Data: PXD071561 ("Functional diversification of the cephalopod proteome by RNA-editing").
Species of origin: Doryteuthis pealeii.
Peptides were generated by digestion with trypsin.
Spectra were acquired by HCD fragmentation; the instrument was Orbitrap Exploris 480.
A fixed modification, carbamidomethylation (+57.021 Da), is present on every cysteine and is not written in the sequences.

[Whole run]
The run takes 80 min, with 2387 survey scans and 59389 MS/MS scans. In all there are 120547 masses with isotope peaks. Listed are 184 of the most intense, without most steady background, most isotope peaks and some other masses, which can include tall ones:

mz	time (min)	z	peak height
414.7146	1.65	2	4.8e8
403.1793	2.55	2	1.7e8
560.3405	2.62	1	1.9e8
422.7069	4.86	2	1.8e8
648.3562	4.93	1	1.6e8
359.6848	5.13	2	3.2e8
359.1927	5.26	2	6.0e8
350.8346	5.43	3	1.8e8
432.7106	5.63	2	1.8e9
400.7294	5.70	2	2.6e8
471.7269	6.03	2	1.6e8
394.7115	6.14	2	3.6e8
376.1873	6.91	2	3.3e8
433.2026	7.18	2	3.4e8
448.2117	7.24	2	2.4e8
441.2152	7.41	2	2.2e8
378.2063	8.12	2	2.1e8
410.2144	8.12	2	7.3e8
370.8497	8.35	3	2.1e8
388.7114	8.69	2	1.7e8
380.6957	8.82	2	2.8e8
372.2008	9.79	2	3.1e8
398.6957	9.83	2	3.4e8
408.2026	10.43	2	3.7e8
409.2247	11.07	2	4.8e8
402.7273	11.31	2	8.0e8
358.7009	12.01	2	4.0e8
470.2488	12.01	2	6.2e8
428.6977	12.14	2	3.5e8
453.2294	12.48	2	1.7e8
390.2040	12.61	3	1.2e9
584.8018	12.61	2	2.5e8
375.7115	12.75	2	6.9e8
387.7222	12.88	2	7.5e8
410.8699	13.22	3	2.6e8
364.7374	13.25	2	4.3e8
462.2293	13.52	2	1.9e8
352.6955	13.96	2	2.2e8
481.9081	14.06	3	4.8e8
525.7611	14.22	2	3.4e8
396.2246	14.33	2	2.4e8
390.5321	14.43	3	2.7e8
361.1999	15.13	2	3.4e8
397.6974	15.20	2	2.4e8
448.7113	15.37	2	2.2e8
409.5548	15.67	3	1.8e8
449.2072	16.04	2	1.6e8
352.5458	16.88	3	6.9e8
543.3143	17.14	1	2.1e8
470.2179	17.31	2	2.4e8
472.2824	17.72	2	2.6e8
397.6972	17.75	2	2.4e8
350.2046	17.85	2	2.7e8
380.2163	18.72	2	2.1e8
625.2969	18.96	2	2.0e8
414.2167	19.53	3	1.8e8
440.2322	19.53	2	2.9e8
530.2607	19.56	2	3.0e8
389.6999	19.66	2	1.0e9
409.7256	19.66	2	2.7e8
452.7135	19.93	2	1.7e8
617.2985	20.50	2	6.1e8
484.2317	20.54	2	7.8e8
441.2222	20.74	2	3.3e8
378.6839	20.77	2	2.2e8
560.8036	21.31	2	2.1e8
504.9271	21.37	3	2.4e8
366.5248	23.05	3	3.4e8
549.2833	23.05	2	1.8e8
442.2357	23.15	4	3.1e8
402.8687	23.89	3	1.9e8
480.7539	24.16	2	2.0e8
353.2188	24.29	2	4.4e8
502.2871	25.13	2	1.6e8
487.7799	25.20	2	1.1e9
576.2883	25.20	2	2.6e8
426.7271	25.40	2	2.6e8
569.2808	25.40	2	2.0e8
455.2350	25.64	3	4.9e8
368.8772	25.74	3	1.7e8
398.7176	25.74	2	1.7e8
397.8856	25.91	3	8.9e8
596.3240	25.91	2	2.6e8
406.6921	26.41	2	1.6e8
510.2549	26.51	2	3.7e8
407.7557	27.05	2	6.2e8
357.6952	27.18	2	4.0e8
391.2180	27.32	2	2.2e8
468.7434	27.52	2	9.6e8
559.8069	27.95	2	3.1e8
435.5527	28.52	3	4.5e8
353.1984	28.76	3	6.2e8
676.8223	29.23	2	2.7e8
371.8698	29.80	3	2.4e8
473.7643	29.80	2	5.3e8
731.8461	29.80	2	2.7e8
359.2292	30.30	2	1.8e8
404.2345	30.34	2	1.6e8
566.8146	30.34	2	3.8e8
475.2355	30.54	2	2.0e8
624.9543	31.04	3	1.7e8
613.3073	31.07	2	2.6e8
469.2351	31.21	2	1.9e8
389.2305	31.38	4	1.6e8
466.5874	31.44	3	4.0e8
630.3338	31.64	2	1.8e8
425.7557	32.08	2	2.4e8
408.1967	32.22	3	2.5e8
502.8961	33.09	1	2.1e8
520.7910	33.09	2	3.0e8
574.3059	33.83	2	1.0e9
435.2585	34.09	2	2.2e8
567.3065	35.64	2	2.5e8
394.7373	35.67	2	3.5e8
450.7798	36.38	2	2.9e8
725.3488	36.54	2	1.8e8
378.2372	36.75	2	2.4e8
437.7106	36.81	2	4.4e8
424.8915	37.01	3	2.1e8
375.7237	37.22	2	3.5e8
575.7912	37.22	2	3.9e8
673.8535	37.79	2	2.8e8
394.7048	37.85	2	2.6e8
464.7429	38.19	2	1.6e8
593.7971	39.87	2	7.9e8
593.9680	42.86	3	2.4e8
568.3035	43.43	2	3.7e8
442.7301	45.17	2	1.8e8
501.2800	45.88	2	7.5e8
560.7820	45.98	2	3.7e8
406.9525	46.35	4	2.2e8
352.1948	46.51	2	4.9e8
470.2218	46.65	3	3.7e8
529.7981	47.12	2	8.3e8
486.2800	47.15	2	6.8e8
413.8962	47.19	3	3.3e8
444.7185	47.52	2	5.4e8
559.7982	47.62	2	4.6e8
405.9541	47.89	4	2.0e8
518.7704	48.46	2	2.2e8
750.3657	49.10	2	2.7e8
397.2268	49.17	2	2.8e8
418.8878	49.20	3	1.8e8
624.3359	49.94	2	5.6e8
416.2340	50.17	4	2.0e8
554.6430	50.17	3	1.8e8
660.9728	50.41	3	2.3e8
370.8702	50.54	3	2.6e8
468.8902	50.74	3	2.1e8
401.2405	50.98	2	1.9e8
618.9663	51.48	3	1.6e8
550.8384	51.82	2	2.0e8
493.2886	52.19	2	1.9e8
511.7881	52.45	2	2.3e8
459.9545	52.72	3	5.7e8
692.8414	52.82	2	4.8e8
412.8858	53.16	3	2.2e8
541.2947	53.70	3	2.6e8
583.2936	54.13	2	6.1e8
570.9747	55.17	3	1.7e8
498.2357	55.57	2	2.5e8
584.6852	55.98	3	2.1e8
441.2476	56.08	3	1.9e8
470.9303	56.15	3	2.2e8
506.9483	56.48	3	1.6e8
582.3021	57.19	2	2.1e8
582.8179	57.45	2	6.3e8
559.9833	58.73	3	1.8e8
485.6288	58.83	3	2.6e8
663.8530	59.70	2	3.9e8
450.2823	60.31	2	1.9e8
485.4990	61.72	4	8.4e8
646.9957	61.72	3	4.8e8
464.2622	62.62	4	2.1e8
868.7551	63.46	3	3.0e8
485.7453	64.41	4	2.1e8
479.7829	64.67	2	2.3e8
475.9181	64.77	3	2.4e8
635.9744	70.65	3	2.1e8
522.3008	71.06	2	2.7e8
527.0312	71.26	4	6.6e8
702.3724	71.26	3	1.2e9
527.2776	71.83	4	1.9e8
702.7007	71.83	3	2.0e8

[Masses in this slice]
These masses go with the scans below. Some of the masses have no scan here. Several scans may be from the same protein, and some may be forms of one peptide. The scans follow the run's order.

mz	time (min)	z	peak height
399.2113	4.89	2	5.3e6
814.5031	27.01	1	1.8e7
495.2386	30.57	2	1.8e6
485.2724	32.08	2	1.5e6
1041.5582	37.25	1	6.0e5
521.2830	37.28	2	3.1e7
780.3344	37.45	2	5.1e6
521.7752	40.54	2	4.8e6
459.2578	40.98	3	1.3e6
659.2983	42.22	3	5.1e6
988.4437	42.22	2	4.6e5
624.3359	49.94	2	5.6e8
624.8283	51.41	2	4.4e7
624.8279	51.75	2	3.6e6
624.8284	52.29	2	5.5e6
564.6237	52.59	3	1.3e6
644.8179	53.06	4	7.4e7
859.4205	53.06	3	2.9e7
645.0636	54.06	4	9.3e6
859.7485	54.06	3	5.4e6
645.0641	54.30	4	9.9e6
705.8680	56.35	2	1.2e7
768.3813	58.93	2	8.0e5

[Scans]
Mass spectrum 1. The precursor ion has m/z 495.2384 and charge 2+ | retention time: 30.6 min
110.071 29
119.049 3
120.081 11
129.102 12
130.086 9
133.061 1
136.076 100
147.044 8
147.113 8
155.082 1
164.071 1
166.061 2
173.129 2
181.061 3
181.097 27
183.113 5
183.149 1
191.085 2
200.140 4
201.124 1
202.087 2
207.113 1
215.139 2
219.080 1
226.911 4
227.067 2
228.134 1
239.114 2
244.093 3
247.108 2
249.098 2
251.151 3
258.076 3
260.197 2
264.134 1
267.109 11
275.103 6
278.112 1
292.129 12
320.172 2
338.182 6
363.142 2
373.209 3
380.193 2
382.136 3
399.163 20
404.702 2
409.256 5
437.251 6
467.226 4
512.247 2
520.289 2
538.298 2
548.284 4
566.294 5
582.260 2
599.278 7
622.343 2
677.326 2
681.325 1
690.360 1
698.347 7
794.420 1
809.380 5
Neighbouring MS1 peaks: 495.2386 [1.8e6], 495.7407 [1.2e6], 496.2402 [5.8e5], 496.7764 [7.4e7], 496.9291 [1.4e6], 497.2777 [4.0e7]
Interpretation: YQVSIHEN 99%
From: Sodium/potassium-transporting ATPase subunit alpha (A4LAB2, Doryteuthis pealeii)
Ion assignments:
mz,ion
110.071,imm(H)
133.061,y1
136.076,imm(Y)
173.129,internal SI-CO
183.113,internal SI-H2O
200.140,internal QV-CO
201.124,internal SI
228.134,internal QV
239.114,internal HE-CO
244.093,y2-H2O
249.098,internal HE-H2O
251.151,internal IH
264.134,a2
267.109,internal HE
275.103,b2-NH3
292.129,b2
320.172,internal SIH-H2O
338.182,internal SIH
380.193,internal IHE
382.136,y3-NH3
399.163,y3
404.702,y7-H2O(2+)
437.251,internal VSIH
467.226,internal SIHE
512.247,y4
599.278,y5
681.325,y6-NH3
698.347,y6
809.380,y7-NH3

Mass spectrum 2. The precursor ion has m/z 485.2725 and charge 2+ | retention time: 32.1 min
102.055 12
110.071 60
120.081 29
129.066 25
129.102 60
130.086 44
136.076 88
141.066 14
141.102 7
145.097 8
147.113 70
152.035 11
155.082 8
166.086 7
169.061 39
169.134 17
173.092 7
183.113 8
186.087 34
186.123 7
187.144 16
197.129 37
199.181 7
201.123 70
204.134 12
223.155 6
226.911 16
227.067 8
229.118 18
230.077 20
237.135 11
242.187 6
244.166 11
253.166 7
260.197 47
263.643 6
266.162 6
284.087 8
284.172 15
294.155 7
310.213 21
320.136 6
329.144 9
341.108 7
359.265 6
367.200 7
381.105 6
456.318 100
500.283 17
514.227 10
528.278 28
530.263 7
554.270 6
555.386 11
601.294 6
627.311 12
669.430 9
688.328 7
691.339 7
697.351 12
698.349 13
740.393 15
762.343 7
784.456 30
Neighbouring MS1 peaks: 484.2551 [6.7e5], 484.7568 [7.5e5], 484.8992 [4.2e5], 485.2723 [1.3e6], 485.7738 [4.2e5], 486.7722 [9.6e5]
Interpretation: GQDNVPVLK 99%
From: Sodium/potassium-transporting ATPase subunit alpha (A4LAB2, Doryteuthis pealeii)
Ion assignments:
mz,ion
129.102,y1-H2O
130.086,y1-NH3
147.113,y1
169.061,b2-NH3
186.087,b2
242.187,y2-H2O
260.197,y2
284.087,b3-NH3
310.213,internal PVL
329.144,internal DNV
359.265,y3
456.318,y4
514.227,b5
555.386,y5
669.430,y6
784.456,y7

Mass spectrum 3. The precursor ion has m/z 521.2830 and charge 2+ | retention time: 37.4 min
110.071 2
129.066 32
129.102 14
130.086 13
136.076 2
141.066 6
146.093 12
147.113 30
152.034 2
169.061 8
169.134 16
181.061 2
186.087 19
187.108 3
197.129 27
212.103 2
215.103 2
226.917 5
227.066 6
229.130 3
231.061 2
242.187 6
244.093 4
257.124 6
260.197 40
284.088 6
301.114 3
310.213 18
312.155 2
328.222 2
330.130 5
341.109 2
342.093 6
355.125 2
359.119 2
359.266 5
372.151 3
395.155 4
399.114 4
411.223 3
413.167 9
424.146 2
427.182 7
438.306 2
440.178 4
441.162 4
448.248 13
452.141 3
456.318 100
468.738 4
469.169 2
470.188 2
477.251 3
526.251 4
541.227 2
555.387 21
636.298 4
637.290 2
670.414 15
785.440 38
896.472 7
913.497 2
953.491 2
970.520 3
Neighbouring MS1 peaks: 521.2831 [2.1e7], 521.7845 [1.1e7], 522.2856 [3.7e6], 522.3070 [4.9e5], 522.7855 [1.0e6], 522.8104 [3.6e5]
Against scan 2, this peptide measures about 72.02 Da heavier. Recurring here: scan 2's y1, y2, y3, y4 and y5.
Interpretation: AGQDN[+0.9840]VPVLK 99%
From: Sodium/potassium-transporting ATPase subunit alpha (A4LAB2, Doryteuthis pealeii)
Ion assignments:
mz,ion
129.066,b2
129.102,y1-H2O
130.086,y1-NH3
147.113,y1
169.134,internal VP-CO
186.087,internal GQ
187.108,internal N[+0.9840]V-CO
197.129,internal VP
215.103,internal N[+0.9840]V
229.130,a3
231.061,internal DN[+0.9840]
242.187,y2-H2O
244.093,internal QD
257.124,b3
260.197,y2
301.114,internal GQD
310.213,internal PVL
312.155,internal N[+0.9840]VP
330.130,internal DN[+0.9840]V
355.125,b4-NH3
359.119,internal QDN[+0.9840]
359.266,y3
372.151,b4
411.223,internal N[+0.9840]VPV
427.182,internal DN[+0.9840]VP
438.306,y4-H2O
448.248,y8-H2O(2+)
456.318,y4
469.169,b5-H2O
477.251,y9-NH3(2+)
555.387,y5
670.414,y6
785.440,y7
896.472,y8-NH3
913.497,y8
953.491,y9-NH3
970.520,y9

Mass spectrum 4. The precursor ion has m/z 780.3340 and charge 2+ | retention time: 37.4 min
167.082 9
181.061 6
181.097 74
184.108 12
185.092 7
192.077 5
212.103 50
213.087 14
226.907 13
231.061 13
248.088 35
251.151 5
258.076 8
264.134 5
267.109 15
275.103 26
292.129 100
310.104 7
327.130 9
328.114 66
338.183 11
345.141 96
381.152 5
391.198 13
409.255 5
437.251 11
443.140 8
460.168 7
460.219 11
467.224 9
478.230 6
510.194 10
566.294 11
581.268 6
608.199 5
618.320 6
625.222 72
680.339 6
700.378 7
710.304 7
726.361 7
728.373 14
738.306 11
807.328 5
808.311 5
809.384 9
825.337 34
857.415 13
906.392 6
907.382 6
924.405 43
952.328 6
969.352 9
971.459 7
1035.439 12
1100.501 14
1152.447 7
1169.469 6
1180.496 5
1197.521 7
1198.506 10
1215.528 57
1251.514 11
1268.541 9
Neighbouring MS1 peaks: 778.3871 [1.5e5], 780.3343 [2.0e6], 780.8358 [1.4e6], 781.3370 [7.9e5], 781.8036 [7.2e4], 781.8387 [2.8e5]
Against scan 1, this peptide measures about 570.19 Da heavier. Shared peaks include that scan's b2. Moved by the same mass: that scan's y3 to 969.352 (y8 here), y5 to 1169.469 (y10 here), y6 to 1268.541 (y11 here).
Interpretation: YQVSIHENEDPND 99%
From: Sodium/potassium-transporting ATPase subunit alpha (A4LAB2, Doryteuthis pealeii)
Ion assignments:
mz,ion
184.108,internal PN-CO
185.092,internal DP-CO
212.103,internal PN
213.087,internal DP
231.061,y2-NH3
248.088,y2
251.151,internal IH
264.134,a2
267.109,internal HE
275.103,b2-NH3
292.129,b2
327.130,y3-H2O
328.114,y3-NH3
338.183,internal SIH
345.141,y3
381.152,internal HEN
391.198,b3
437.251,internal VSIH
443.140,y4-NH3
460.168,y4
460.219,b4-H2O
467.224,internal SIHE
478.230,b4
510.194,internal HENE
700.378,a6
728.373,b6
857.415,b7
952.328,y8-NH3
969.352,y8
971.459,b8
1100.501,b9
1152.447,y10-NH3
1169.469,y10
1197.521,b10-H2O
1198.506,b10-NH3
1215.528,b10
1251.514,y11-NH3
1268.541,y11

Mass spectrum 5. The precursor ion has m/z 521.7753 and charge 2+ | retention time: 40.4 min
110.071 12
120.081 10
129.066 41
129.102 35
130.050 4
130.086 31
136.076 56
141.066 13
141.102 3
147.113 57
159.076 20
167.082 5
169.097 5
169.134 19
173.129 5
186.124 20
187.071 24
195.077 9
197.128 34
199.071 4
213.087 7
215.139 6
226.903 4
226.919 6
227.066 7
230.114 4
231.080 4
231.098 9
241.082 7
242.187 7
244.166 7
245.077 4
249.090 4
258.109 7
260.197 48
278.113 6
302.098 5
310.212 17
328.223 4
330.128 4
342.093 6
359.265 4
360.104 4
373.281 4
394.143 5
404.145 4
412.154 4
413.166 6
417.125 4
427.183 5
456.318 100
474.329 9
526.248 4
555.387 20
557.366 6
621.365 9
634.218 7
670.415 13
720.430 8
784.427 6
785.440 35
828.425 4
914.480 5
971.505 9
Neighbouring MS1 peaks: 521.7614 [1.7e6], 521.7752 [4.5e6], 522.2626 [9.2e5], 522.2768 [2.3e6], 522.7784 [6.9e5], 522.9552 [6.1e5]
Relative to scan 3, the neutral mass is about 0.98 Da heavier. Recurring here: that scan's b2, y1, y2, y3, y4, y5, y6 and y7. Shifted by that mass: scan 3's b3 to 258.109, y8 to 914.480, y9 to 971.505.
Interpretation: AGQ[+0.9840]DN[+0.9840]VPVLK 99%
From: Sodium/potassium-transporting ATPase subunit alpha (A4LAB2, Doryteuthis pealeii)
Ion assignments:
mz,ion
129.066,b2
129.102,y1-H2O
130.086,y1-NH3
147.113,y1
159.076,internal GQ[+0.9840]-CO
169.134,internal VP-CO
187.071,internal GQ[+0.9840]
197.128,internal VP
230.114,a3
241.082,b3-NH3
242.187,y2-H2O
245.077,internal Q[+0.9840]D
258.109,b3
260.197,y2
302.098,internal GQ[+0.9840]D
310.212,internal PVL
330.128,internal DN[+0.9840]V
359.265,y3
360.104,internal Q[+0.9840]DN[+0.9840]
417.125,internal GQ[+0.9840]DN[+0.9840]
427.183,internal DN[+0.9840]VP
456.318,y4
555.387,y5
670.415,y6
785.440,y7
914.480,y8
971.505,y9

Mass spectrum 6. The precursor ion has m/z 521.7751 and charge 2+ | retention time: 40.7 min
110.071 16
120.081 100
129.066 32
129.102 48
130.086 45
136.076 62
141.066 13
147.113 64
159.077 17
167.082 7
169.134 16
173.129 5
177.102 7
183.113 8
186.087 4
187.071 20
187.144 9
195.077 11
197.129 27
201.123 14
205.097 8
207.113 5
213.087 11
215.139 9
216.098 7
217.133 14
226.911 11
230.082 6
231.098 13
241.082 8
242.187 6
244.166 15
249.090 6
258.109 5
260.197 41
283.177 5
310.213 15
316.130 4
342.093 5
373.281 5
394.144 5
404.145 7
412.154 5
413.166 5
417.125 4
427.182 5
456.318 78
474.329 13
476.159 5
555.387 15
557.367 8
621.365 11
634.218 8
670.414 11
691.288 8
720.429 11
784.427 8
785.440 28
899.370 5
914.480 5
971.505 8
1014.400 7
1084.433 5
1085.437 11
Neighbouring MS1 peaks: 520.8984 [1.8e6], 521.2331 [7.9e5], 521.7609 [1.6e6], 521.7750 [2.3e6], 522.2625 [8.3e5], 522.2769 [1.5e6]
Same precursor as scan 5 and at about the same time. Shared peaks include scan 5's y1, y2, y4, y5, y6, y7, y8 and y9.
Interpretation: AGQ[+0.9840]DN[+0.9840]VPVLK 99%
From: Sodium/potassium-transporting ATPase subunit alpha (A4LAB2, Doryteuthis pealeii)
Ion assignments:
mz,ion
129.066,b2
129.102,y1-H2O
130.086,y1-NH3
147.113,y1
241.082,b3-NH3
242.187,y2-H2O
258.109,b3
260.197,y2
310.213,internal PVL
417.125,internal GQ[+0.9840]DN[+0.9840]
427.182,internal DN[+0.9840]VP
456.318,y4
555.387,y5
670.414,y6
785.440,y7
914.480,y8
971.505,y9

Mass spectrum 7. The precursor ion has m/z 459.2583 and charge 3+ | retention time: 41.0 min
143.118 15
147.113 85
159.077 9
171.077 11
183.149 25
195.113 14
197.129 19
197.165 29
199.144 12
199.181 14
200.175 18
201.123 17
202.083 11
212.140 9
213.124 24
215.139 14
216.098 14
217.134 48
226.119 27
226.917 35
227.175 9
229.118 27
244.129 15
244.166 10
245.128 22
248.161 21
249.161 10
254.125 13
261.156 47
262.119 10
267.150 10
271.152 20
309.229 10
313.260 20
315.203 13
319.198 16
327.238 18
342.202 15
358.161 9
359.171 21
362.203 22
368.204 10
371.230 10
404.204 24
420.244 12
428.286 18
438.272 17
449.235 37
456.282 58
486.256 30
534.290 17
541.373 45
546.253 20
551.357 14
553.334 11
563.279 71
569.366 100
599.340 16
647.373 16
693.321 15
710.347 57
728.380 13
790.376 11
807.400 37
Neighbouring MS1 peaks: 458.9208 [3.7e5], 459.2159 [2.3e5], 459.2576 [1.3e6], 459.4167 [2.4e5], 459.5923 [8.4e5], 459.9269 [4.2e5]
Interpretation: KVVEIPFNSTNK 99%
From: Sodium/potassium-transporting ATPase subunit alpha (A4LAB2, Doryteuthis pealeii)
Ion assignments:
mz,ion
147.113,y1
199.144,internal VV
200.175,a2
201.123,internal VE-CO
202.083,internal NS
216.098,internal TN
217.134,internal PF-CO
229.118,internal VE
244.129,y2-NH3
245.128,internal PF
261.156,y2
262.119,internal FN
309.229,b3-H2O
327.238,b3
342.202,internal VEI
359.171,internal PFN
362.203,y3
404.204,y7(2+)
428.286,a4
438.272,b4-H2O
449.235,y4
456.282,b4
541.373,a5
546.253,y5-NH3
551.357,b5-H2O
563.279,y5
569.366,b5
693.321,y6-NH3
710.347,y6
790.376,y7-NH3
807.400,y7

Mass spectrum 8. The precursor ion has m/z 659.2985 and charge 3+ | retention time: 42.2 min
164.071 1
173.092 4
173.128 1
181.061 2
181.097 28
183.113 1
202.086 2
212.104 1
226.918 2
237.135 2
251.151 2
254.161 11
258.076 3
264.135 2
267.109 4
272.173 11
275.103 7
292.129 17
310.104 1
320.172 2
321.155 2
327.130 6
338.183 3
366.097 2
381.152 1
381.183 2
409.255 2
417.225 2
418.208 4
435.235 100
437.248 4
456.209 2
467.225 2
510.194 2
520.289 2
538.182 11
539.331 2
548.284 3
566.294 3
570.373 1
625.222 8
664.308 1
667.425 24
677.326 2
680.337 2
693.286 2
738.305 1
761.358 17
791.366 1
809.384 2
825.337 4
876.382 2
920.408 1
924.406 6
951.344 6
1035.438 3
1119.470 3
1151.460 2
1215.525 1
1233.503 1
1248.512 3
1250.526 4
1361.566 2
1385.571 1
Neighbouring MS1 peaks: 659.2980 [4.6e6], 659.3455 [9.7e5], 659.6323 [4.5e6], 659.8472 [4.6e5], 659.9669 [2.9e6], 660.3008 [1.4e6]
Compared with scan 4, this peptide measures about 416.22 Da heavier. Shared peaks include scan 4's b2 and b10. Shifted by that mass: scan 4's y2 to 664.308 (y5 here), y3 to 761.358 (y6 here), y4 to 876.382 (y7 here), y8 to 1385.571 (y11 here).
Interpretation: YQVSIHENEDPNDPRY 99%
From: Sodium/potassium-transporting ATPase subunit alpha (A4LAB2, Doryteuthis pealeii)
Ion assignments:
mz,ion
164.071,y1-H2O
212.104,internal PN
251.151,internal IH
254.161,internal PR
264.135,a2
267.109,internal HE
275.103,b2-NH3
292.129,b2
320.172,y2-H2O
321.155,y2-NH3
327.130,internal DPN
338.183,y2
381.152,internal HEN
381.183,y6(2+)
417.225,y3-H2O
418.208,y3-NH3
435.235,y3
437.248,internal VSIH
467.225,internal SIHE
510.194,internal HENE
664.308,y5
693.286,y11(2+)
761.358,y6
876.382,y7
1119.470,y9
1215.525,b10
1248.512,y10
1385.571,y11

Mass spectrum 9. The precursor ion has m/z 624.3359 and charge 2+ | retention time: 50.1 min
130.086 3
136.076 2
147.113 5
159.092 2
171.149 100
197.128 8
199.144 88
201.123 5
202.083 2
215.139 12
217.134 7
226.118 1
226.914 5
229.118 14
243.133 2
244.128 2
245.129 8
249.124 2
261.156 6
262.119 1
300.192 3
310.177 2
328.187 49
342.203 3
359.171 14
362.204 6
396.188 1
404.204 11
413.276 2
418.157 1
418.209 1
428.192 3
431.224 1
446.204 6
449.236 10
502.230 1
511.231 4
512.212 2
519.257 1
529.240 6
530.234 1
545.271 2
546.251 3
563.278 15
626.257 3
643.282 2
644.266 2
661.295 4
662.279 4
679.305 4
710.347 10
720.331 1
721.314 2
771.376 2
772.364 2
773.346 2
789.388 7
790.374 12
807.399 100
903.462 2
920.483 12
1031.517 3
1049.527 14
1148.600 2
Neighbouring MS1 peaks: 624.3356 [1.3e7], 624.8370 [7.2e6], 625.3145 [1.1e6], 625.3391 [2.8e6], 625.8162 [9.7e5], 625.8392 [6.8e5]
Against scan 7, this peptide measures about 128.10 Da lighter. The peaks in common include scan 7's y1, y2, y3, y4, y5, y6, y7 and y7(2+). Moved by the same mass: that scan's b3 to 199.144 (b2 here), b4 to 328.187 (b3 here).
Interpretation: VVEIPFNSTNK 99%
From: Sodium/potassium-transporting ATPase subunit alpha (A4LAB2, Doryteuthis pealeii)
Ion assignments:
mz,ion
130.086,y1-NH3
147.113,y1
171.149,a2
199.144,b2
201.123,internal VE-CO
202.083,internal NS
215.139,internal EI-CO
217.134,internal PF-CO
229.118,internal VE
243.133,internal EI
244.128,y2-NH3
245.129,internal PF
261.156,y2
262.119,internal FN
300.192,a3
310.177,b3-H2O
328.187,b3
342.203,internal VEI
359.171,internal PFN
362.204,y3
404.204,y7(2+)
431.224,y4-H2O
446.204,internal PFNS
449.236,y4
545.271,y5-H2O
546.251,y5-NH3
563.278,y5
661.295,internal PFNSTN
710.347,y6
789.388,y7-H2O
790.374,y7-NH3
807.399,y7
903.462,y8-NH3
920.483,y8
1031.517,y9-H2O
1049.527,y9
1148.600,y10

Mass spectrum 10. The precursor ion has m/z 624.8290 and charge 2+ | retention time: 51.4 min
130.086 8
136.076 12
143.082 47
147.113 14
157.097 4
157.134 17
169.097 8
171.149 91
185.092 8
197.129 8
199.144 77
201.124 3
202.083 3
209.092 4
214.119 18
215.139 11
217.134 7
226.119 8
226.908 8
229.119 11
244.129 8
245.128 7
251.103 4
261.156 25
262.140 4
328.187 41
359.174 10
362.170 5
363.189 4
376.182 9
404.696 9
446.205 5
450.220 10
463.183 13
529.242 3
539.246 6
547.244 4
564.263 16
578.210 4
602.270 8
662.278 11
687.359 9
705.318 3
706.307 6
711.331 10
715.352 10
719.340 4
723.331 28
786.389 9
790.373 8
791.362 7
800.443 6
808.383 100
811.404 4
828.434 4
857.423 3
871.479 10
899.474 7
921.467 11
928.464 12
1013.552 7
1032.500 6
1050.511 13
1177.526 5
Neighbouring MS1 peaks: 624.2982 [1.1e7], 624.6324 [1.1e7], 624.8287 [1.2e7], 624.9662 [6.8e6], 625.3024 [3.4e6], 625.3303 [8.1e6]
Against scan 9, this peptide measures about 0.99 Da heavier. The peaks in common include that scan's b2, b3 and y1. Shifted by that mass: that scan's y2 to 262.140, y3 to 363.189, y4 to 450.220, y5 to 564.263, y6 to 711.331.
Interpretation: VVEIPFNSTN[+0.9840]K 95%
From: Sodium/potassium-transporting ATPase subunit alpha (A4LAB2, Doryteuthis pealeii)
Ion assignments:
mz,ion
130.086,y1-NH3
147.113,y1
171.149,a2
199.144,b2
201.124,internal VE-CO
202.083,internal NS
217.134,internal PF-CO
229.119,internal VE
244.129,y2-H2O
245.128,internal PF
262.140,y2
328.187,b3
359.174,internal PFN
363.189,y3
404.696,y7(2+)
446.205,internal PFNS
450.220,y4
564.263,y5
662.278,internal PFNSTN[+0.9840]
711.331,y6
790.373,y7-H2O
791.362,y7-NH3
808.383,y7
921.467,y8
1032.500,y9-H2O
1050.511,y9

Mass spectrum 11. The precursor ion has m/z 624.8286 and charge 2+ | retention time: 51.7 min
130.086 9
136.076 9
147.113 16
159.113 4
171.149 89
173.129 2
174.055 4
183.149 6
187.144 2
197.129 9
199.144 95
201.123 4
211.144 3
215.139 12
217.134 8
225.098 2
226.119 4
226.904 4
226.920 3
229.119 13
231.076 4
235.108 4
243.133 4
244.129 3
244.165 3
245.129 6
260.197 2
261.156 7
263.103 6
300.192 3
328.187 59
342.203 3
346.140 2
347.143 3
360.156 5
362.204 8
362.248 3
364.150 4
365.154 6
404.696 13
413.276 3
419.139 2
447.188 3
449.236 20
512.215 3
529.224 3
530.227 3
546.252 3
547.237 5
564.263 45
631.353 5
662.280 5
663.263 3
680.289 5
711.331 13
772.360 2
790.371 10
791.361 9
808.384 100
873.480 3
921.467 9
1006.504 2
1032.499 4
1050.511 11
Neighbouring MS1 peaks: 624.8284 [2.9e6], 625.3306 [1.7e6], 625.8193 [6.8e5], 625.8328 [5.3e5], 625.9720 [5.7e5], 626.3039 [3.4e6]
The same precursor as scan 10 and at about the same time. A modification may sit on another residue here, which would move the fragments between the two sites. Shared peaks include scan 10's b3, y1, y5, y6, y7, y7(2+), y8 and y9.
Interpretation: VVEIPFN[+0.9840]STNK 99%
From: Sodium/potassium-transporting ATPase subunit alpha (A4LAB2, Doryteuthis pealeii)
Ion assignments:
mz,ion
130.086,y1-NH3
147.113,y1
171.149,a2
183.149,internal IP-CO
199.144,b2
201.123,internal VE-CO
211.144,internal IP
215.139,internal EI-CO
217.134,internal PF-CO
229.119,internal VE
235.108,internal FN[+0.9840]-CO
243.133,internal EI
244.129,y2-NH3
245.129,internal PF
261.156,y2
263.103,internal FN[+0.9840]
300.192,a3
328.187,b3
342.203,internal VEI
360.156,internal PFN[+0.9840]
362.204,y3
404.696,y7(2+)
447.188,internal PFN[+0.9840]S
449.236,y4
546.252,y5-H2O
547.237,y5-NH3
564.263,y5
662.280,internal PFN[+0.9840]STN
711.331,y6
790.371,y7-H2O
791.361,y7-NH3
808.384,y7
921.467,y8
1032.499,y9-H2O
1050.511,y9

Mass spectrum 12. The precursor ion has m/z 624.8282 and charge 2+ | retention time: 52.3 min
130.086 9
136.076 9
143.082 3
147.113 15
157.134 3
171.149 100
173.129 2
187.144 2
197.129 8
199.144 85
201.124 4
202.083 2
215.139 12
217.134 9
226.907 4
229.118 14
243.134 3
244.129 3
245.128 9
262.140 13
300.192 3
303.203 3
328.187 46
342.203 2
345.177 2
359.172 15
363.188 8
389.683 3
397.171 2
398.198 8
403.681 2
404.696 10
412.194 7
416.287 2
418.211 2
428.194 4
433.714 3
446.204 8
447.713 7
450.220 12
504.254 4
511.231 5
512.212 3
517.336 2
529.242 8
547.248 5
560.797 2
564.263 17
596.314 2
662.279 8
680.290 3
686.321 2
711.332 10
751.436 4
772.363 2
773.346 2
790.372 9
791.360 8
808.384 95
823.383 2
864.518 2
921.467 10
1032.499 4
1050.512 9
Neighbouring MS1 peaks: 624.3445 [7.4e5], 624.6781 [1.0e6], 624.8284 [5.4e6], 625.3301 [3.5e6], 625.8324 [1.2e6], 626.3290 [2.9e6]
The same precursor as scan 11. A modification may sit on another residue here, which would move the fragments between the two sites. Recurring here: that scan's b3, y1, y5, y6, y7, y7(2+), y8 and y9.
Interpretation: VVEIPFNSTN[+0.9840]K 99%
From: Sodium/potassium-transporting ATPase subunit alpha (A4LAB2, Doryteuthis pealeii)
Ion assignments:
mz,ion
130.086,y1-NH3
147.113,y1
171.149,a2
199.144,b2
201.124,internal VE-CO
202.083,internal NS
215.139,internal EI-CO
217.134,internal PF-CO
229.118,internal VE
243.134,internal EI
244.129,y2-H2O
245.128,internal PF
262.140,y2
300.192,a3
328.187,b3
342.203,internal VEI
345.177,y3-H2O
359.172,internal PFN
363.188,y3
404.696,y7(2+)
446.204,internal PFNS
450.220,y4
547.248,internal PFNST
564.263,y5
662.279,internal PFNSTN[+0.9840]
711.332,y6
790.372,y7-H2O
791.360,y7-NH3
808.384,y7
921.467,y8
1032.499,y9-H2O
1050.512,y9

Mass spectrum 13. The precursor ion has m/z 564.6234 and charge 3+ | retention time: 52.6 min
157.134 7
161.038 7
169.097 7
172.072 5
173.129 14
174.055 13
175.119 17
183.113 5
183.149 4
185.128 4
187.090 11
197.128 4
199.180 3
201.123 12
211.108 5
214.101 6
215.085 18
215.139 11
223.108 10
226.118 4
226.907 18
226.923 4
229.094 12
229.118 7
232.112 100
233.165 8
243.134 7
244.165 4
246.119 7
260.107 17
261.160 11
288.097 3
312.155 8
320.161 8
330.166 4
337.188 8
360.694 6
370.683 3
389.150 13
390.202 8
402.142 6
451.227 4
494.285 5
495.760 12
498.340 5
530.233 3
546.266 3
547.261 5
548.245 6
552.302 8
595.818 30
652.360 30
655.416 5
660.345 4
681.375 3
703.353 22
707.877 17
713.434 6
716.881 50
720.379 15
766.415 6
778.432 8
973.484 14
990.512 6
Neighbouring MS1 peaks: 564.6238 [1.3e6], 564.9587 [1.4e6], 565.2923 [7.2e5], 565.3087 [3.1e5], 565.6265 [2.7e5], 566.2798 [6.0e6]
Interpretation: CVELSIGNVPEYRR 99%
From: Sodium/potassium-transporting ATPase subunit alpha (A4LAB2, Doryteuthis pealeii)
Ion assignments:
mz,ion
172.072,internal GN
173.129,internal LS-CO
175.119,y1
183.113,internal LS-H2O
197.128,internal VP
201.123,internal LS
211.108,internal VE-H2O
215.139,internal EL-CO
229.118,internal VE
232.112,a2
243.134,internal EL
260.107,b2
312.155,internal ELS-H2O
330.166,internal ELS
360.694,y5(2+)
389.150,b3
494.285,y3
495.760,y8(2+)
546.266,internal PEYR
552.302,y9(2+)
595.818,y10(2+)
652.360,y11(2+)
703.353,y5-NH3
707.877,y12-H2O(2+)
716.881,y12(2+)
720.379,y5
766.415,y13(2+)
973.484,y8-NH3
990.512,y8

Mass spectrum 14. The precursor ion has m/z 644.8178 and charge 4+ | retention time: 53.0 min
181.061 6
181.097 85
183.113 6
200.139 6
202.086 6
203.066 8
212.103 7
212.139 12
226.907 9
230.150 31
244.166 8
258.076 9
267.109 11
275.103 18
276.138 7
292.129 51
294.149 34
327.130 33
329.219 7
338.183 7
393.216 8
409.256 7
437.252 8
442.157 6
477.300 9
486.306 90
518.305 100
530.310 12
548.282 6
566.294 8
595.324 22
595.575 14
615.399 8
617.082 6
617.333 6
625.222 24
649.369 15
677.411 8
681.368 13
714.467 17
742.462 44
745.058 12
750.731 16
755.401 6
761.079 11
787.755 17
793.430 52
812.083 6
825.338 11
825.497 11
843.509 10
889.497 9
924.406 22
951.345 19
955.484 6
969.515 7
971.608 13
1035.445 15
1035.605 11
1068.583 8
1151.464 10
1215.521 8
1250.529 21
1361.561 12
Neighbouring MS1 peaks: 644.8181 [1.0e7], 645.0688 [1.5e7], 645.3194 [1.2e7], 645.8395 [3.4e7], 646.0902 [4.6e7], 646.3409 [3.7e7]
Relative to scan 8, this peptide measures about 600.37 Da heavier. Shared peaks include that scan's b2 and b10. Shifted by that mass, divided by the ion's charge: that scan's y3 to 1035.605 (y8 here), y6(2+) to 681.368 (y11(2+) here).
Interpretation: YQVSIHENEDPNDPRYILVM[+15.9949]K 90%
From: Sodium/potassium-transporting ATPase subunit alpha (A4LAB2, Doryteuthis pealeii)
Ion assignments:
mz,ion
230.150,y2-CH4SO
275.103,b2-NH3
276.138,y2-H2O
292.129,b2
294.149,y2
327.130,internal DPN
329.219,y3-CH4SO
338.183,internal SIH
393.216,y3
437.252,internal VSIH
442.157,internal DPND
486.306,y8-CH4SO(2+)
518.305,y8(2+)
530.310,internal PRYI
649.369,y11-CH4SO(2+)
681.368,y11(2+)
742.462,internal PRYILV
971.608,y8-CH4SO
1035.605,y8
1215.521,b10

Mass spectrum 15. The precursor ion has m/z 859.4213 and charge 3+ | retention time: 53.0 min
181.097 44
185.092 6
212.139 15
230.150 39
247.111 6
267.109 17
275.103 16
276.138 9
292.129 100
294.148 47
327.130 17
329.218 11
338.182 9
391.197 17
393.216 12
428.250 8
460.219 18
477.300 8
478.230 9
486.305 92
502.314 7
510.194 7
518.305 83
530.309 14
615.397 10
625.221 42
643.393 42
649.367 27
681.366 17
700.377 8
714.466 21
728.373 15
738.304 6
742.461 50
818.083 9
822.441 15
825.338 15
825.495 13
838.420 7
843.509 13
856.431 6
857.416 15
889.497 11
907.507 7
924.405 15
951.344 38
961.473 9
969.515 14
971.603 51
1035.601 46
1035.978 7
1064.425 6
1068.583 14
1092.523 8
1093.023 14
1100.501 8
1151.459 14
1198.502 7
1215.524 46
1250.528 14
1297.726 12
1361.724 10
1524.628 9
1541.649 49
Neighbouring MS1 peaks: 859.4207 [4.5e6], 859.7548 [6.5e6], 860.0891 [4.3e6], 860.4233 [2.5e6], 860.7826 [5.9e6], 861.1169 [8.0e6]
The same neutral mass as scan 14, at another charge and at about the same time. Recurring here: that scan's b2, b10, y2, y3, y8, y8(2+) and y11(2+).
Interpretation: YQVSIHENEDPNDPRYILVM[+15.9949]K 99%
From: Sodium/potassium-transporting ATPase subunit alpha (A4LAB2, Doryteuthis pealeii)
Ion assignments:
mz,ion
230.150,y2-CH4SO
275.103,b2-NH3
276.138,y2-H2O
292.129,b2
294.148,y2
327.130,internal DPN
329.218,y3-CH4SO
338.182,internal SIH
391.197,b3
393.216,y3
428.250,internal QVSI
460.219,b4-H2O
478.230,b4
486.305,y8-CH4SO(2+)
510.194,internal HENE
518.305,y8(2+)
530.309,internal PRYI
643.393,internal PRYIL
649.367,y11-CH4SO(2+)
681.366,y11(2+)
700.377,a6
728.373,b6
742.461,internal PRYILV
857.416,b7
971.603,y8-CH4SO
1035.601,y8
1035.978,b17(2+)
1092.523,b18(2+)
1093.023,b18(2+)+i
1100.501,b9
1198.502,b10-NH3
1215.524,b10
1297.726,y11-CH4SO
1361.724,y11
1524.628,b13-NH3
1541.649,b13

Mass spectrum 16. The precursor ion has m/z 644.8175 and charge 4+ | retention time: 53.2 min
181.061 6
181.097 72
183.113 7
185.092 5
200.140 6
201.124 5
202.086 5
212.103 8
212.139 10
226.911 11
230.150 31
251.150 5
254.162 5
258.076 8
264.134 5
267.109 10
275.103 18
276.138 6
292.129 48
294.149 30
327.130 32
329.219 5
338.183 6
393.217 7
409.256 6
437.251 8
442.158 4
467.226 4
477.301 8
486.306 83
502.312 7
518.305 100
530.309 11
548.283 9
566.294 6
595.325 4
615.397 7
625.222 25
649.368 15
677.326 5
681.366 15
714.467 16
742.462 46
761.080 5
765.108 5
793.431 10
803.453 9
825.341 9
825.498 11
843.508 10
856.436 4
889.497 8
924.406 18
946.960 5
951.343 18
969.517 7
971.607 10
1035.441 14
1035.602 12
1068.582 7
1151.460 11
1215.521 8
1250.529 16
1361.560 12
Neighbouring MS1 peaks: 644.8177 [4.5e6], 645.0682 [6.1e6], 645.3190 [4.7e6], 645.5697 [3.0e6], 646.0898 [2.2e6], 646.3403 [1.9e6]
The same neutral mass as scan 15, in a different charge state and at about the same time. The peaks in common include that scan's b2, b10, y2, y3, y8, y8(2+) and y11(2+).
Interpretation: YQVSIHENEDPNDPRYILVM[+15.9949]K 90%
From: Sodium/potassium-transporting ATPase subunit alpha (A4LAB2, Doryteuthis pealeii)
Ion assignments:
mz,ion
230.150,y2-CH4SO
264.134,a2
275.103,b2-NH3
276.138,y2-H2O
292.129,b2
294.149,y2
327.130,internal DPN
329.219,y3-CH4SO
338.183,internal SIH
393.217,y3
437.251,internal VSIH
442.158,internal DPND
467.226,internal SIHE
486.306,y8-CH4SO(2+)
518.305,y8(2+)
530.309,internal PRYI
649.368,y11-CH4SO(2+)
681.366,y11(2+)
742.462,internal PRYILV
971.607,y8-CH4SO
1035.602,y8
1215.521,b10

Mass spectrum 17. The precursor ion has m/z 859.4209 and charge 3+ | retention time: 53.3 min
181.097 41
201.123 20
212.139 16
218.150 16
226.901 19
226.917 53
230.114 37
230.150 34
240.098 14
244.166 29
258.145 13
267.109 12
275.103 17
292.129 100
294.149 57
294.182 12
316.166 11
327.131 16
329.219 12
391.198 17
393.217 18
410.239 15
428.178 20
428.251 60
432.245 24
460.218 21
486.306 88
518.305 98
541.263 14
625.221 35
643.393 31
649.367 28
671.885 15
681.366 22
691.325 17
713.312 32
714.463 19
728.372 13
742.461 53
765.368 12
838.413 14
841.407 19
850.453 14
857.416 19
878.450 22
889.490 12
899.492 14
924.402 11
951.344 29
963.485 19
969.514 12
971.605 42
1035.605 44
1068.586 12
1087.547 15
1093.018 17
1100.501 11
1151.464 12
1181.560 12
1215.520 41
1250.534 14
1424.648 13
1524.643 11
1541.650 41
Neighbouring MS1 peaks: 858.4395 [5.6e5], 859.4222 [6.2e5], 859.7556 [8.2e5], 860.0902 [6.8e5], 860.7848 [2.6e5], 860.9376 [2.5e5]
Same neutral mass as scan 16, in a different charge state and at about the same time. The peaks in common include that scan's b2, b10, y2, y3, y8, y8(2+) and y11(2+).
Interpretation: YQVSIHENEDPNDPRYILVM[+15.9949]K 90%
From: Sodium/potassium-transporting ATPase subunit alpha (A4LAB2, Doryteuthis pealeii)
Ion assignments:
mz,ion
230.150,y2-CH4SO
275.103,b2-NH3
292.129,b2
294.149,y2
327.131,internal DPN
329.219,y3-CH4SO
391.198,b3
393.217,y3
428.251,internal QVSI
460.218,b4-H2O
486.306,y8-CH4SO(2+)
518.305,y8(2+)
643.393,internal PRYIL
649.367,y11-CH4SO(2+)
681.366,y11(2+)
728.372,b6
742.461,internal PRYILV
857.416,b7
971.605,y8-CH4SO
1035.605,y8
1100.501,b9
1215.520,b10
1541.650,b13

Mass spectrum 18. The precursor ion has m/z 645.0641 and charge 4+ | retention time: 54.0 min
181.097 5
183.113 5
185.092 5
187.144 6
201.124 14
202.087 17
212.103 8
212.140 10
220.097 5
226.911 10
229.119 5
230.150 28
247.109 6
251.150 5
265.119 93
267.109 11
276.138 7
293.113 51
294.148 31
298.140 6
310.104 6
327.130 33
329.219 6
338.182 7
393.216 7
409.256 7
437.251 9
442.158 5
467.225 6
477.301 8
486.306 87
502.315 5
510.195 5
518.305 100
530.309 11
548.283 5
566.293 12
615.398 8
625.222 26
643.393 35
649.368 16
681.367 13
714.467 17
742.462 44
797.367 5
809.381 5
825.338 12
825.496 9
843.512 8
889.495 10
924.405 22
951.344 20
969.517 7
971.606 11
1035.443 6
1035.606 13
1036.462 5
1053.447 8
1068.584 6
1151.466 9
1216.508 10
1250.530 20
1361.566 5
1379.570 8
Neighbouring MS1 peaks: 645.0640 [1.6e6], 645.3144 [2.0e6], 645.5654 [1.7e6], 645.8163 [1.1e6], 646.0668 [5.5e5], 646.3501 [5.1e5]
Relative to scan 14, the neutral mass is about 0.99 Da heavier. Shared peaks include that scan's y2, y3, y8, y8(2+) and y11(2+). Shifted by that mass: that scan's b2 to 293.113, b10 to 1216.508.
Interpretation: YQ[+0.9840]VSIHENEDPNDPRYILVM[+15.9949]K 90%
From: Sodium/potassium-transporting ATPase subunit alpha (A4LAB2, Doryteuthis pealeii)
Ion assignments:
mz,ion
230.150,y2-CH4SO
265.119,a2
276.138,y2-H2O
293.113,b2
294.148,y2
327.130,internal DPN
329.219,y3-CH4SO
338.182,internal SIH
393.216,y3
437.251,internal VSIH
442.158,internal DPND
467.225,internal SIHE
486.306,y8-CH4SO(2+)
510.195,internal HENE
518.305,y8(2+)
530.309,internal PRYI
643.393,internal PRYIL
649.368,y11-CH4SO(2+)
681.367,y11(2+)
742.462,internal PRYILV
971.606,y8-CH4SO
1035.606,y8
1216.508,b10

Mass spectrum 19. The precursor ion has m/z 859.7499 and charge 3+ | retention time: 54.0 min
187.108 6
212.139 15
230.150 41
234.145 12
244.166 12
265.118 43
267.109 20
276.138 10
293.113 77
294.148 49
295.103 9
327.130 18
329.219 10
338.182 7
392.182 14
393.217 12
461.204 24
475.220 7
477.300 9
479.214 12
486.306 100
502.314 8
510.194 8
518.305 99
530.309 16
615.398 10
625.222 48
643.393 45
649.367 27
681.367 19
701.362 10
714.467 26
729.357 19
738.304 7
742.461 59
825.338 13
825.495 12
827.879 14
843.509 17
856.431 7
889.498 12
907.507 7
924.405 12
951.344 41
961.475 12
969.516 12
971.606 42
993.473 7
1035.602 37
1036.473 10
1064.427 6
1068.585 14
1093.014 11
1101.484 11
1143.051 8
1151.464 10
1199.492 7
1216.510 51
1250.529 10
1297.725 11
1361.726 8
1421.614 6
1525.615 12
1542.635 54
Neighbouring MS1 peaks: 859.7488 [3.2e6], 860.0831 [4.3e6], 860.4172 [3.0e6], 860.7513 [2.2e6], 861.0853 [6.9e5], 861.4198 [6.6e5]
Same neutral mass as scan 18, in a different charge state and at about the same time. Recurring here: scan 18's b2, b10, y2, y3, y8, y8(2+) and y11(2+).
Interpretation: YQ[+0.9840]VSIHENEDPNDPRYILVM[+15.9949]K 98%
From: Sodium/potassium-transporting ATPase subunit alpha (A4LAB2, Doryteuthis pealeii)
Ion assignments:
mz,ion
187.108,internal VS
230.150,y2-CH4SO
265.118,a2
267.109,internal HE
276.138,y2-H2O
293.113,b2
294.148,y2
327.130,internal DPN
329.219,y3-CH4SO
338.182,internal SIH
392.182,b3
393.217,y3
461.204,b4-H2O
479.214,b4
486.306,y8-CH4SO(2+)
510.194,internal HENE
518.305,y8(2+)
530.309,internal PRYI
643.393,internal PRYIL
649.367,y11-CH4SO(2+)
681.367,y11(2+)
701.362,a6
729.357,b6
742.461,internal PRYILV
961.475,y16-CH4SO(2+)
971.606,y8-CH4SO
993.473,y16(2+)
1035.602,y8
1036.473,b17(2+)
1093.014,b18(2+)
1101.484,b9
1199.492,b10-NH3
1216.510,b10
1297.725,y11-CH4SO
1361.726,y11
1525.615,b13-NH3
1542.635,b13

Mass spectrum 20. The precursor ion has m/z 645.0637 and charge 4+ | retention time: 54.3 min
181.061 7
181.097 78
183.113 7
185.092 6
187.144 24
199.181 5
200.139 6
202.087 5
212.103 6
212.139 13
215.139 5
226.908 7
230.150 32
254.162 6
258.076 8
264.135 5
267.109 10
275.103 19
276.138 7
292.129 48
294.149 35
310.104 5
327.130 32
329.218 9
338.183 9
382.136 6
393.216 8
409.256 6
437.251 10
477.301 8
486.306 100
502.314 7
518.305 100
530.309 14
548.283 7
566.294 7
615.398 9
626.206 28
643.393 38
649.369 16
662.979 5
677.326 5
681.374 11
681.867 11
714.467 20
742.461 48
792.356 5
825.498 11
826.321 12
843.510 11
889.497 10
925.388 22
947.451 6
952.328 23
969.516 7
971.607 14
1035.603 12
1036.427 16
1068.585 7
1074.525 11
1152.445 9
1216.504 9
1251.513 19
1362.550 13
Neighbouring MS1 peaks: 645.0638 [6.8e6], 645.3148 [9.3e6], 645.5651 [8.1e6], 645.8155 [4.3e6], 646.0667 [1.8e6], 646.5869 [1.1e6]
The same precursor as scan 18 and at about the same time. A modification may sit on another residue here, which would move the fragments between the two sites. Shared peaks include scan 18's b10, y2, y3, y8 and y8(2+).
Interpretation: YQVSIHEN[+0.9840]EDPNDPRYILVM[+15.9949]K 65%; else YQVSIHENEDPN[+0.9840]DPRYILVM[+15.9949]K 15%
From: Sodium/potassium-transporting ATPase subunit alpha (A4LAB2, Doryteuthis pealeii), if the peptide is right
Ion assignments for the first candidate:
mz,ion
230.150,y2-CH4SO
264.135,a2
275.103,b2-NH3
276.138,y2-H2O
292.129,b2
294.149,y2
327.130,internal DPN
329.218,y3-CH4SO
338.183,internal SIH
382.136,internal HEN[+0.9840]
393.216,y3
437.251,internal VSIH
486.306,y8-CH4SO(2+)
518.305,y8(2+)
530.309,internal PRYI
643.393,internal PRYIL
662.979,y16(3+)
742.461,internal PRYILV
971.607,y8-CH4SO
1035.603,y8
1216.504,b10

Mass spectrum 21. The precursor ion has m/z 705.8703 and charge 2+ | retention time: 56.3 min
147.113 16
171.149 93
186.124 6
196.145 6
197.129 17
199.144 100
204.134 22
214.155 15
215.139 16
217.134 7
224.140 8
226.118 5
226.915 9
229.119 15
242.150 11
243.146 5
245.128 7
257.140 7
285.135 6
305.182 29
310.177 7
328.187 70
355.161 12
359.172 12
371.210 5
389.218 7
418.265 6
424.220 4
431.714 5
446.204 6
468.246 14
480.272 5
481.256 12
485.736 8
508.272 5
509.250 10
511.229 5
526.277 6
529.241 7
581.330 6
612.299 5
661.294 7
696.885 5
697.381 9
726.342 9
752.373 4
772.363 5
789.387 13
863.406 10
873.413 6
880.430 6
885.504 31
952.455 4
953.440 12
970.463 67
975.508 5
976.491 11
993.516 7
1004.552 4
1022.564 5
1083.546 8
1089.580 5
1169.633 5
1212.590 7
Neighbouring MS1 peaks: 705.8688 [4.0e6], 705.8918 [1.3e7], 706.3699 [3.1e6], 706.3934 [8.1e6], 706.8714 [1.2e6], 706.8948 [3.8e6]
Compared with scan 9, this peptide measures about 163.07 Da heavier. The peaks in common include scan 9's b2 and b3. Moved by the same mass: that scan's y1 to 310.177 (y2 here), y2 to 424.220 (y3 here), y4 to 612.299 (y5 here), y5 to 726.342 (y6 here), y6 to 873.413 (y7 here).
Interpretation: VVEIPFNSTNKY 99%
From: Sodium/potassium-transporting ATPase subunit alpha (A4LAB2, Doryteuthis pealeii)
Ion assignments:
mz,ion
171.149,a2
199.144,b2
217.134,internal PF-CO
229.119,internal VE
243.146,internal NK
245.128,internal PF
310.177,y2
328.187,b3
355.161,y6-NH3(2+)
359.172,internal PFN
424.220,y3
446.204,internal PFNS
485.736,y8(2+)
612.299,y5
661.294,internal PFNSTN
726.342,y6
873.413,y7
952.455,y8-H2O
953.440,y8-NH3
970.463,y8
1083.546,y9
1212.590,y10

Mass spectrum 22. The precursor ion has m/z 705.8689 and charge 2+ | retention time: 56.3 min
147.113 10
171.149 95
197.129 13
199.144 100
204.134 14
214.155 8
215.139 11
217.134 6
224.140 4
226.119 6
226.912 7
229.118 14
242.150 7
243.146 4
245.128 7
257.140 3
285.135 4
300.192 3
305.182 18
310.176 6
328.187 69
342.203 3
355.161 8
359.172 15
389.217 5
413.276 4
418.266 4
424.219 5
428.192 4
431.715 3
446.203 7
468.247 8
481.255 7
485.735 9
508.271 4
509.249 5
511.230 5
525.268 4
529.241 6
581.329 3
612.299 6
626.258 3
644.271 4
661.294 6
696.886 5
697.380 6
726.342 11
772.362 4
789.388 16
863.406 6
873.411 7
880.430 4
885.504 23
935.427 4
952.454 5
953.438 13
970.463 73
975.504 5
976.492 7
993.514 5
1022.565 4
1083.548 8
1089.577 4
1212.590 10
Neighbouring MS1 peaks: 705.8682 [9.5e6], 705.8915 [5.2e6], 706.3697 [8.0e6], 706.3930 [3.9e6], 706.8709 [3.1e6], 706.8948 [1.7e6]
The same precursor as scan 21 and at about the same time. Recurring here: scan 21's y3, y5, y6, y7, y8, y8(2+), y9 and y10.
Interpretation: VVEIPFNSTNKY 99%
From: Sodium/potassium-transporting ATPase subunit alpha (A4LAB2, Doryteuthis pealeii)
Ion assignments:
mz,ion
171.149,a2
199.144,b2
217.134,internal PF-CO
229.118,internal VE
243.146,internal NK
245.128,internal PF
300.192,a3
310.176,y2
328.187,b3
342.203,internal VEI
355.161,y6-NH3(2+)
359.172,internal PFN
424.219,y3
446.203,internal PFNS
485.735,y8(2+)
525.268,y4
612.299,y5
661.294,internal PFNSTN
726.342,y6
873.411,y7
952.454,y8-H2O
953.438,y8-NH3
970.463,y8
1083.548,y9
1212.590,y10

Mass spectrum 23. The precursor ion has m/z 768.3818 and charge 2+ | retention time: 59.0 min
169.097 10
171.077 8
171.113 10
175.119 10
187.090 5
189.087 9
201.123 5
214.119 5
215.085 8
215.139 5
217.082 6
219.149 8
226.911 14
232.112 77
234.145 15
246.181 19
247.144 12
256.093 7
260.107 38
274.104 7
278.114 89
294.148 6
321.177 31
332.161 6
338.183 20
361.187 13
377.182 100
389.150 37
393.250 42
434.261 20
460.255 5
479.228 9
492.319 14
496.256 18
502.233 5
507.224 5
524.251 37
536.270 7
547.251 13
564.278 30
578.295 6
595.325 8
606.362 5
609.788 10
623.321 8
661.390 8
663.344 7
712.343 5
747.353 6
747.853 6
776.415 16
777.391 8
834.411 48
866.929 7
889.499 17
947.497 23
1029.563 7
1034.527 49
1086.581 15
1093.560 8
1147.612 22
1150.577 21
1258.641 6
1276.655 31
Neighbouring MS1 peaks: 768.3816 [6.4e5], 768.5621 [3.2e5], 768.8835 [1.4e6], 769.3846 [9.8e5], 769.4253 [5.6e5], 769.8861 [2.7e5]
Relative to scan 13, the neutral mass is about 156.10 Da lighter. Shared peaks include that scan's b2, b3 and y1. Moved by the same mass: that scan's y3 to 338.183 (y2 here), y5 to 564.278 (y4 here), y8 to 834.411 (y7 here).
Interpretation: CVELSIGNVPEYR 99%
From: Sodium/potassium-transporting ATPase subunit alpha (A4LAB2, Doryteuthis pealeii)
Ion assignments:
mz,ion
175.119,y1
232.112,a2
260.107,b2
338.183,y2
389.150,b3
502.233,b4
547.251,y4-NH3
564.278,y4
663.344,y5
777.391,y6
834.411,y7
947.497,y8
1034.527,y9
1147.612,y10
1258.641,y11-H2O
1276.655,y11

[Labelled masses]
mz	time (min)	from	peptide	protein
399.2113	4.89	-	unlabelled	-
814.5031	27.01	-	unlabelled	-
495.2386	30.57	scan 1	YQVSIHEN	Sodium/potassium-transporting ATPase subunit alpha (A4LAB2)
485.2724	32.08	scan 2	GQDNVPVLK	Sodium/potassium-transporting ATPase subunit alpha (A4LAB2)
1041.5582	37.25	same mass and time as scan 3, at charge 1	AGQDN[+0.9840]VPVLK	Sodium/potassium-transporting ATPase subunit alpha (A4LAB2)
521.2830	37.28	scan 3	AGQDN[+0.9840]VPVLK	Sodium/potassium-transporting ATPase subunit alpha (A4LAB2)
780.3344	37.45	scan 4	YQVSIHENEDPND	Sodium/potassium-transporting ATPase subunit alpha (A4LAB2)
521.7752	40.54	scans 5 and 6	AGQ[+0.9840]DN[+0.9840]VPVLK	Sodium/potassium-transporting ATPase subunit alpha (A4LAB2)
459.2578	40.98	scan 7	KVVEIPFNSTNK	Sodium/potassium-transporting ATPase subunit alpha (A4LAB2)
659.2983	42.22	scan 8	YQVSIHENEDPNDPRY	Sodium/potassium-transporting ATPase subunit alpha (A4LAB2)
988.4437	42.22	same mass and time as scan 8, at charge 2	YQVSIHENEDPNDPRY	Sodium/potassium-transporting ATPase subunit alpha (A4LAB2)
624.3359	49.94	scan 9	VVEIPFNSTNK	Sodium/potassium-transporting ATPase subunit alpha (A4LAB2)
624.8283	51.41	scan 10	VVEIPFNSTN[+0.9840]K	Sodium/potassium-transporting ATPase subunit alpha (A4LAB2)
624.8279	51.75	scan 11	VVEIPFN[+0.9840]STNK	Sodium/potassium-transporting ATPase subunit alpha (A4LAB2)
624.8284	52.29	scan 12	VVEIPFNSTN[+0.9840]K	Sodium/potassium-transporting ATPase subunit alpha (A4LAB2)
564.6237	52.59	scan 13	CVELSIGNVPEYRR	Sodium/potassium-transporting ATPase subunit alpha (A4LAB2)
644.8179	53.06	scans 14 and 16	YQVSIHENEDPNDPRYILVM[+15.9949]K	Sodium/potassium-transporting ATPase subunit alpha (A4LAB2)
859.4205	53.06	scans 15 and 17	YQVSIHENEDPNDPRYILVM[+15.9949]K	Sodium/potassium-transporting ATPase subunit alpha (A4LAB2)
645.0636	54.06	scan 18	YQ[+0.9840]VSIHENEDPNDPRYILVM[+15.9949]K	Sodium/potassium-transporting ATPase subunit alpha (A4LAB2)
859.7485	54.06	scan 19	YQ[+0.9840]VSIHENEDPNDPRYILVM[+15.9949]K	Sodium/potassium-transporting ATPase subunit alpha (A4LAB2)
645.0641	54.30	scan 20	YQVSIHEN[+0.9840]EDPNDPRYILVM[+15.9949]K (uncertain)	Sodium/potassium-transporting ATPase subunit alpha (A4LAB2), if the peptide is right
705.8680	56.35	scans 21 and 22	VVEIPFNSTNKY	Sodium/potassium-transporting ATPase subunit alpha (A4LAB2)
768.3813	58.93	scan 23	CVELSIGNVPEYR	Sodium/potassium-transporting ATPase subunit alpha (A4LAB2)

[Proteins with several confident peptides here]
- Scans 1, 2, 3, 4, 5, 6, 7, 8, 9, 10, 11, 12, 13, 14, 15, 16, 17, 18, 19, 21, 22 and 23: 11 peptides of Sodium/potassium-transporting ATPase subunit alpha (A4LAB2, Doryteuthis pealeii). These scans cover residues 440-449, 464-477 and 481-513 of its 1028 residues. Scan 20 may belong here too.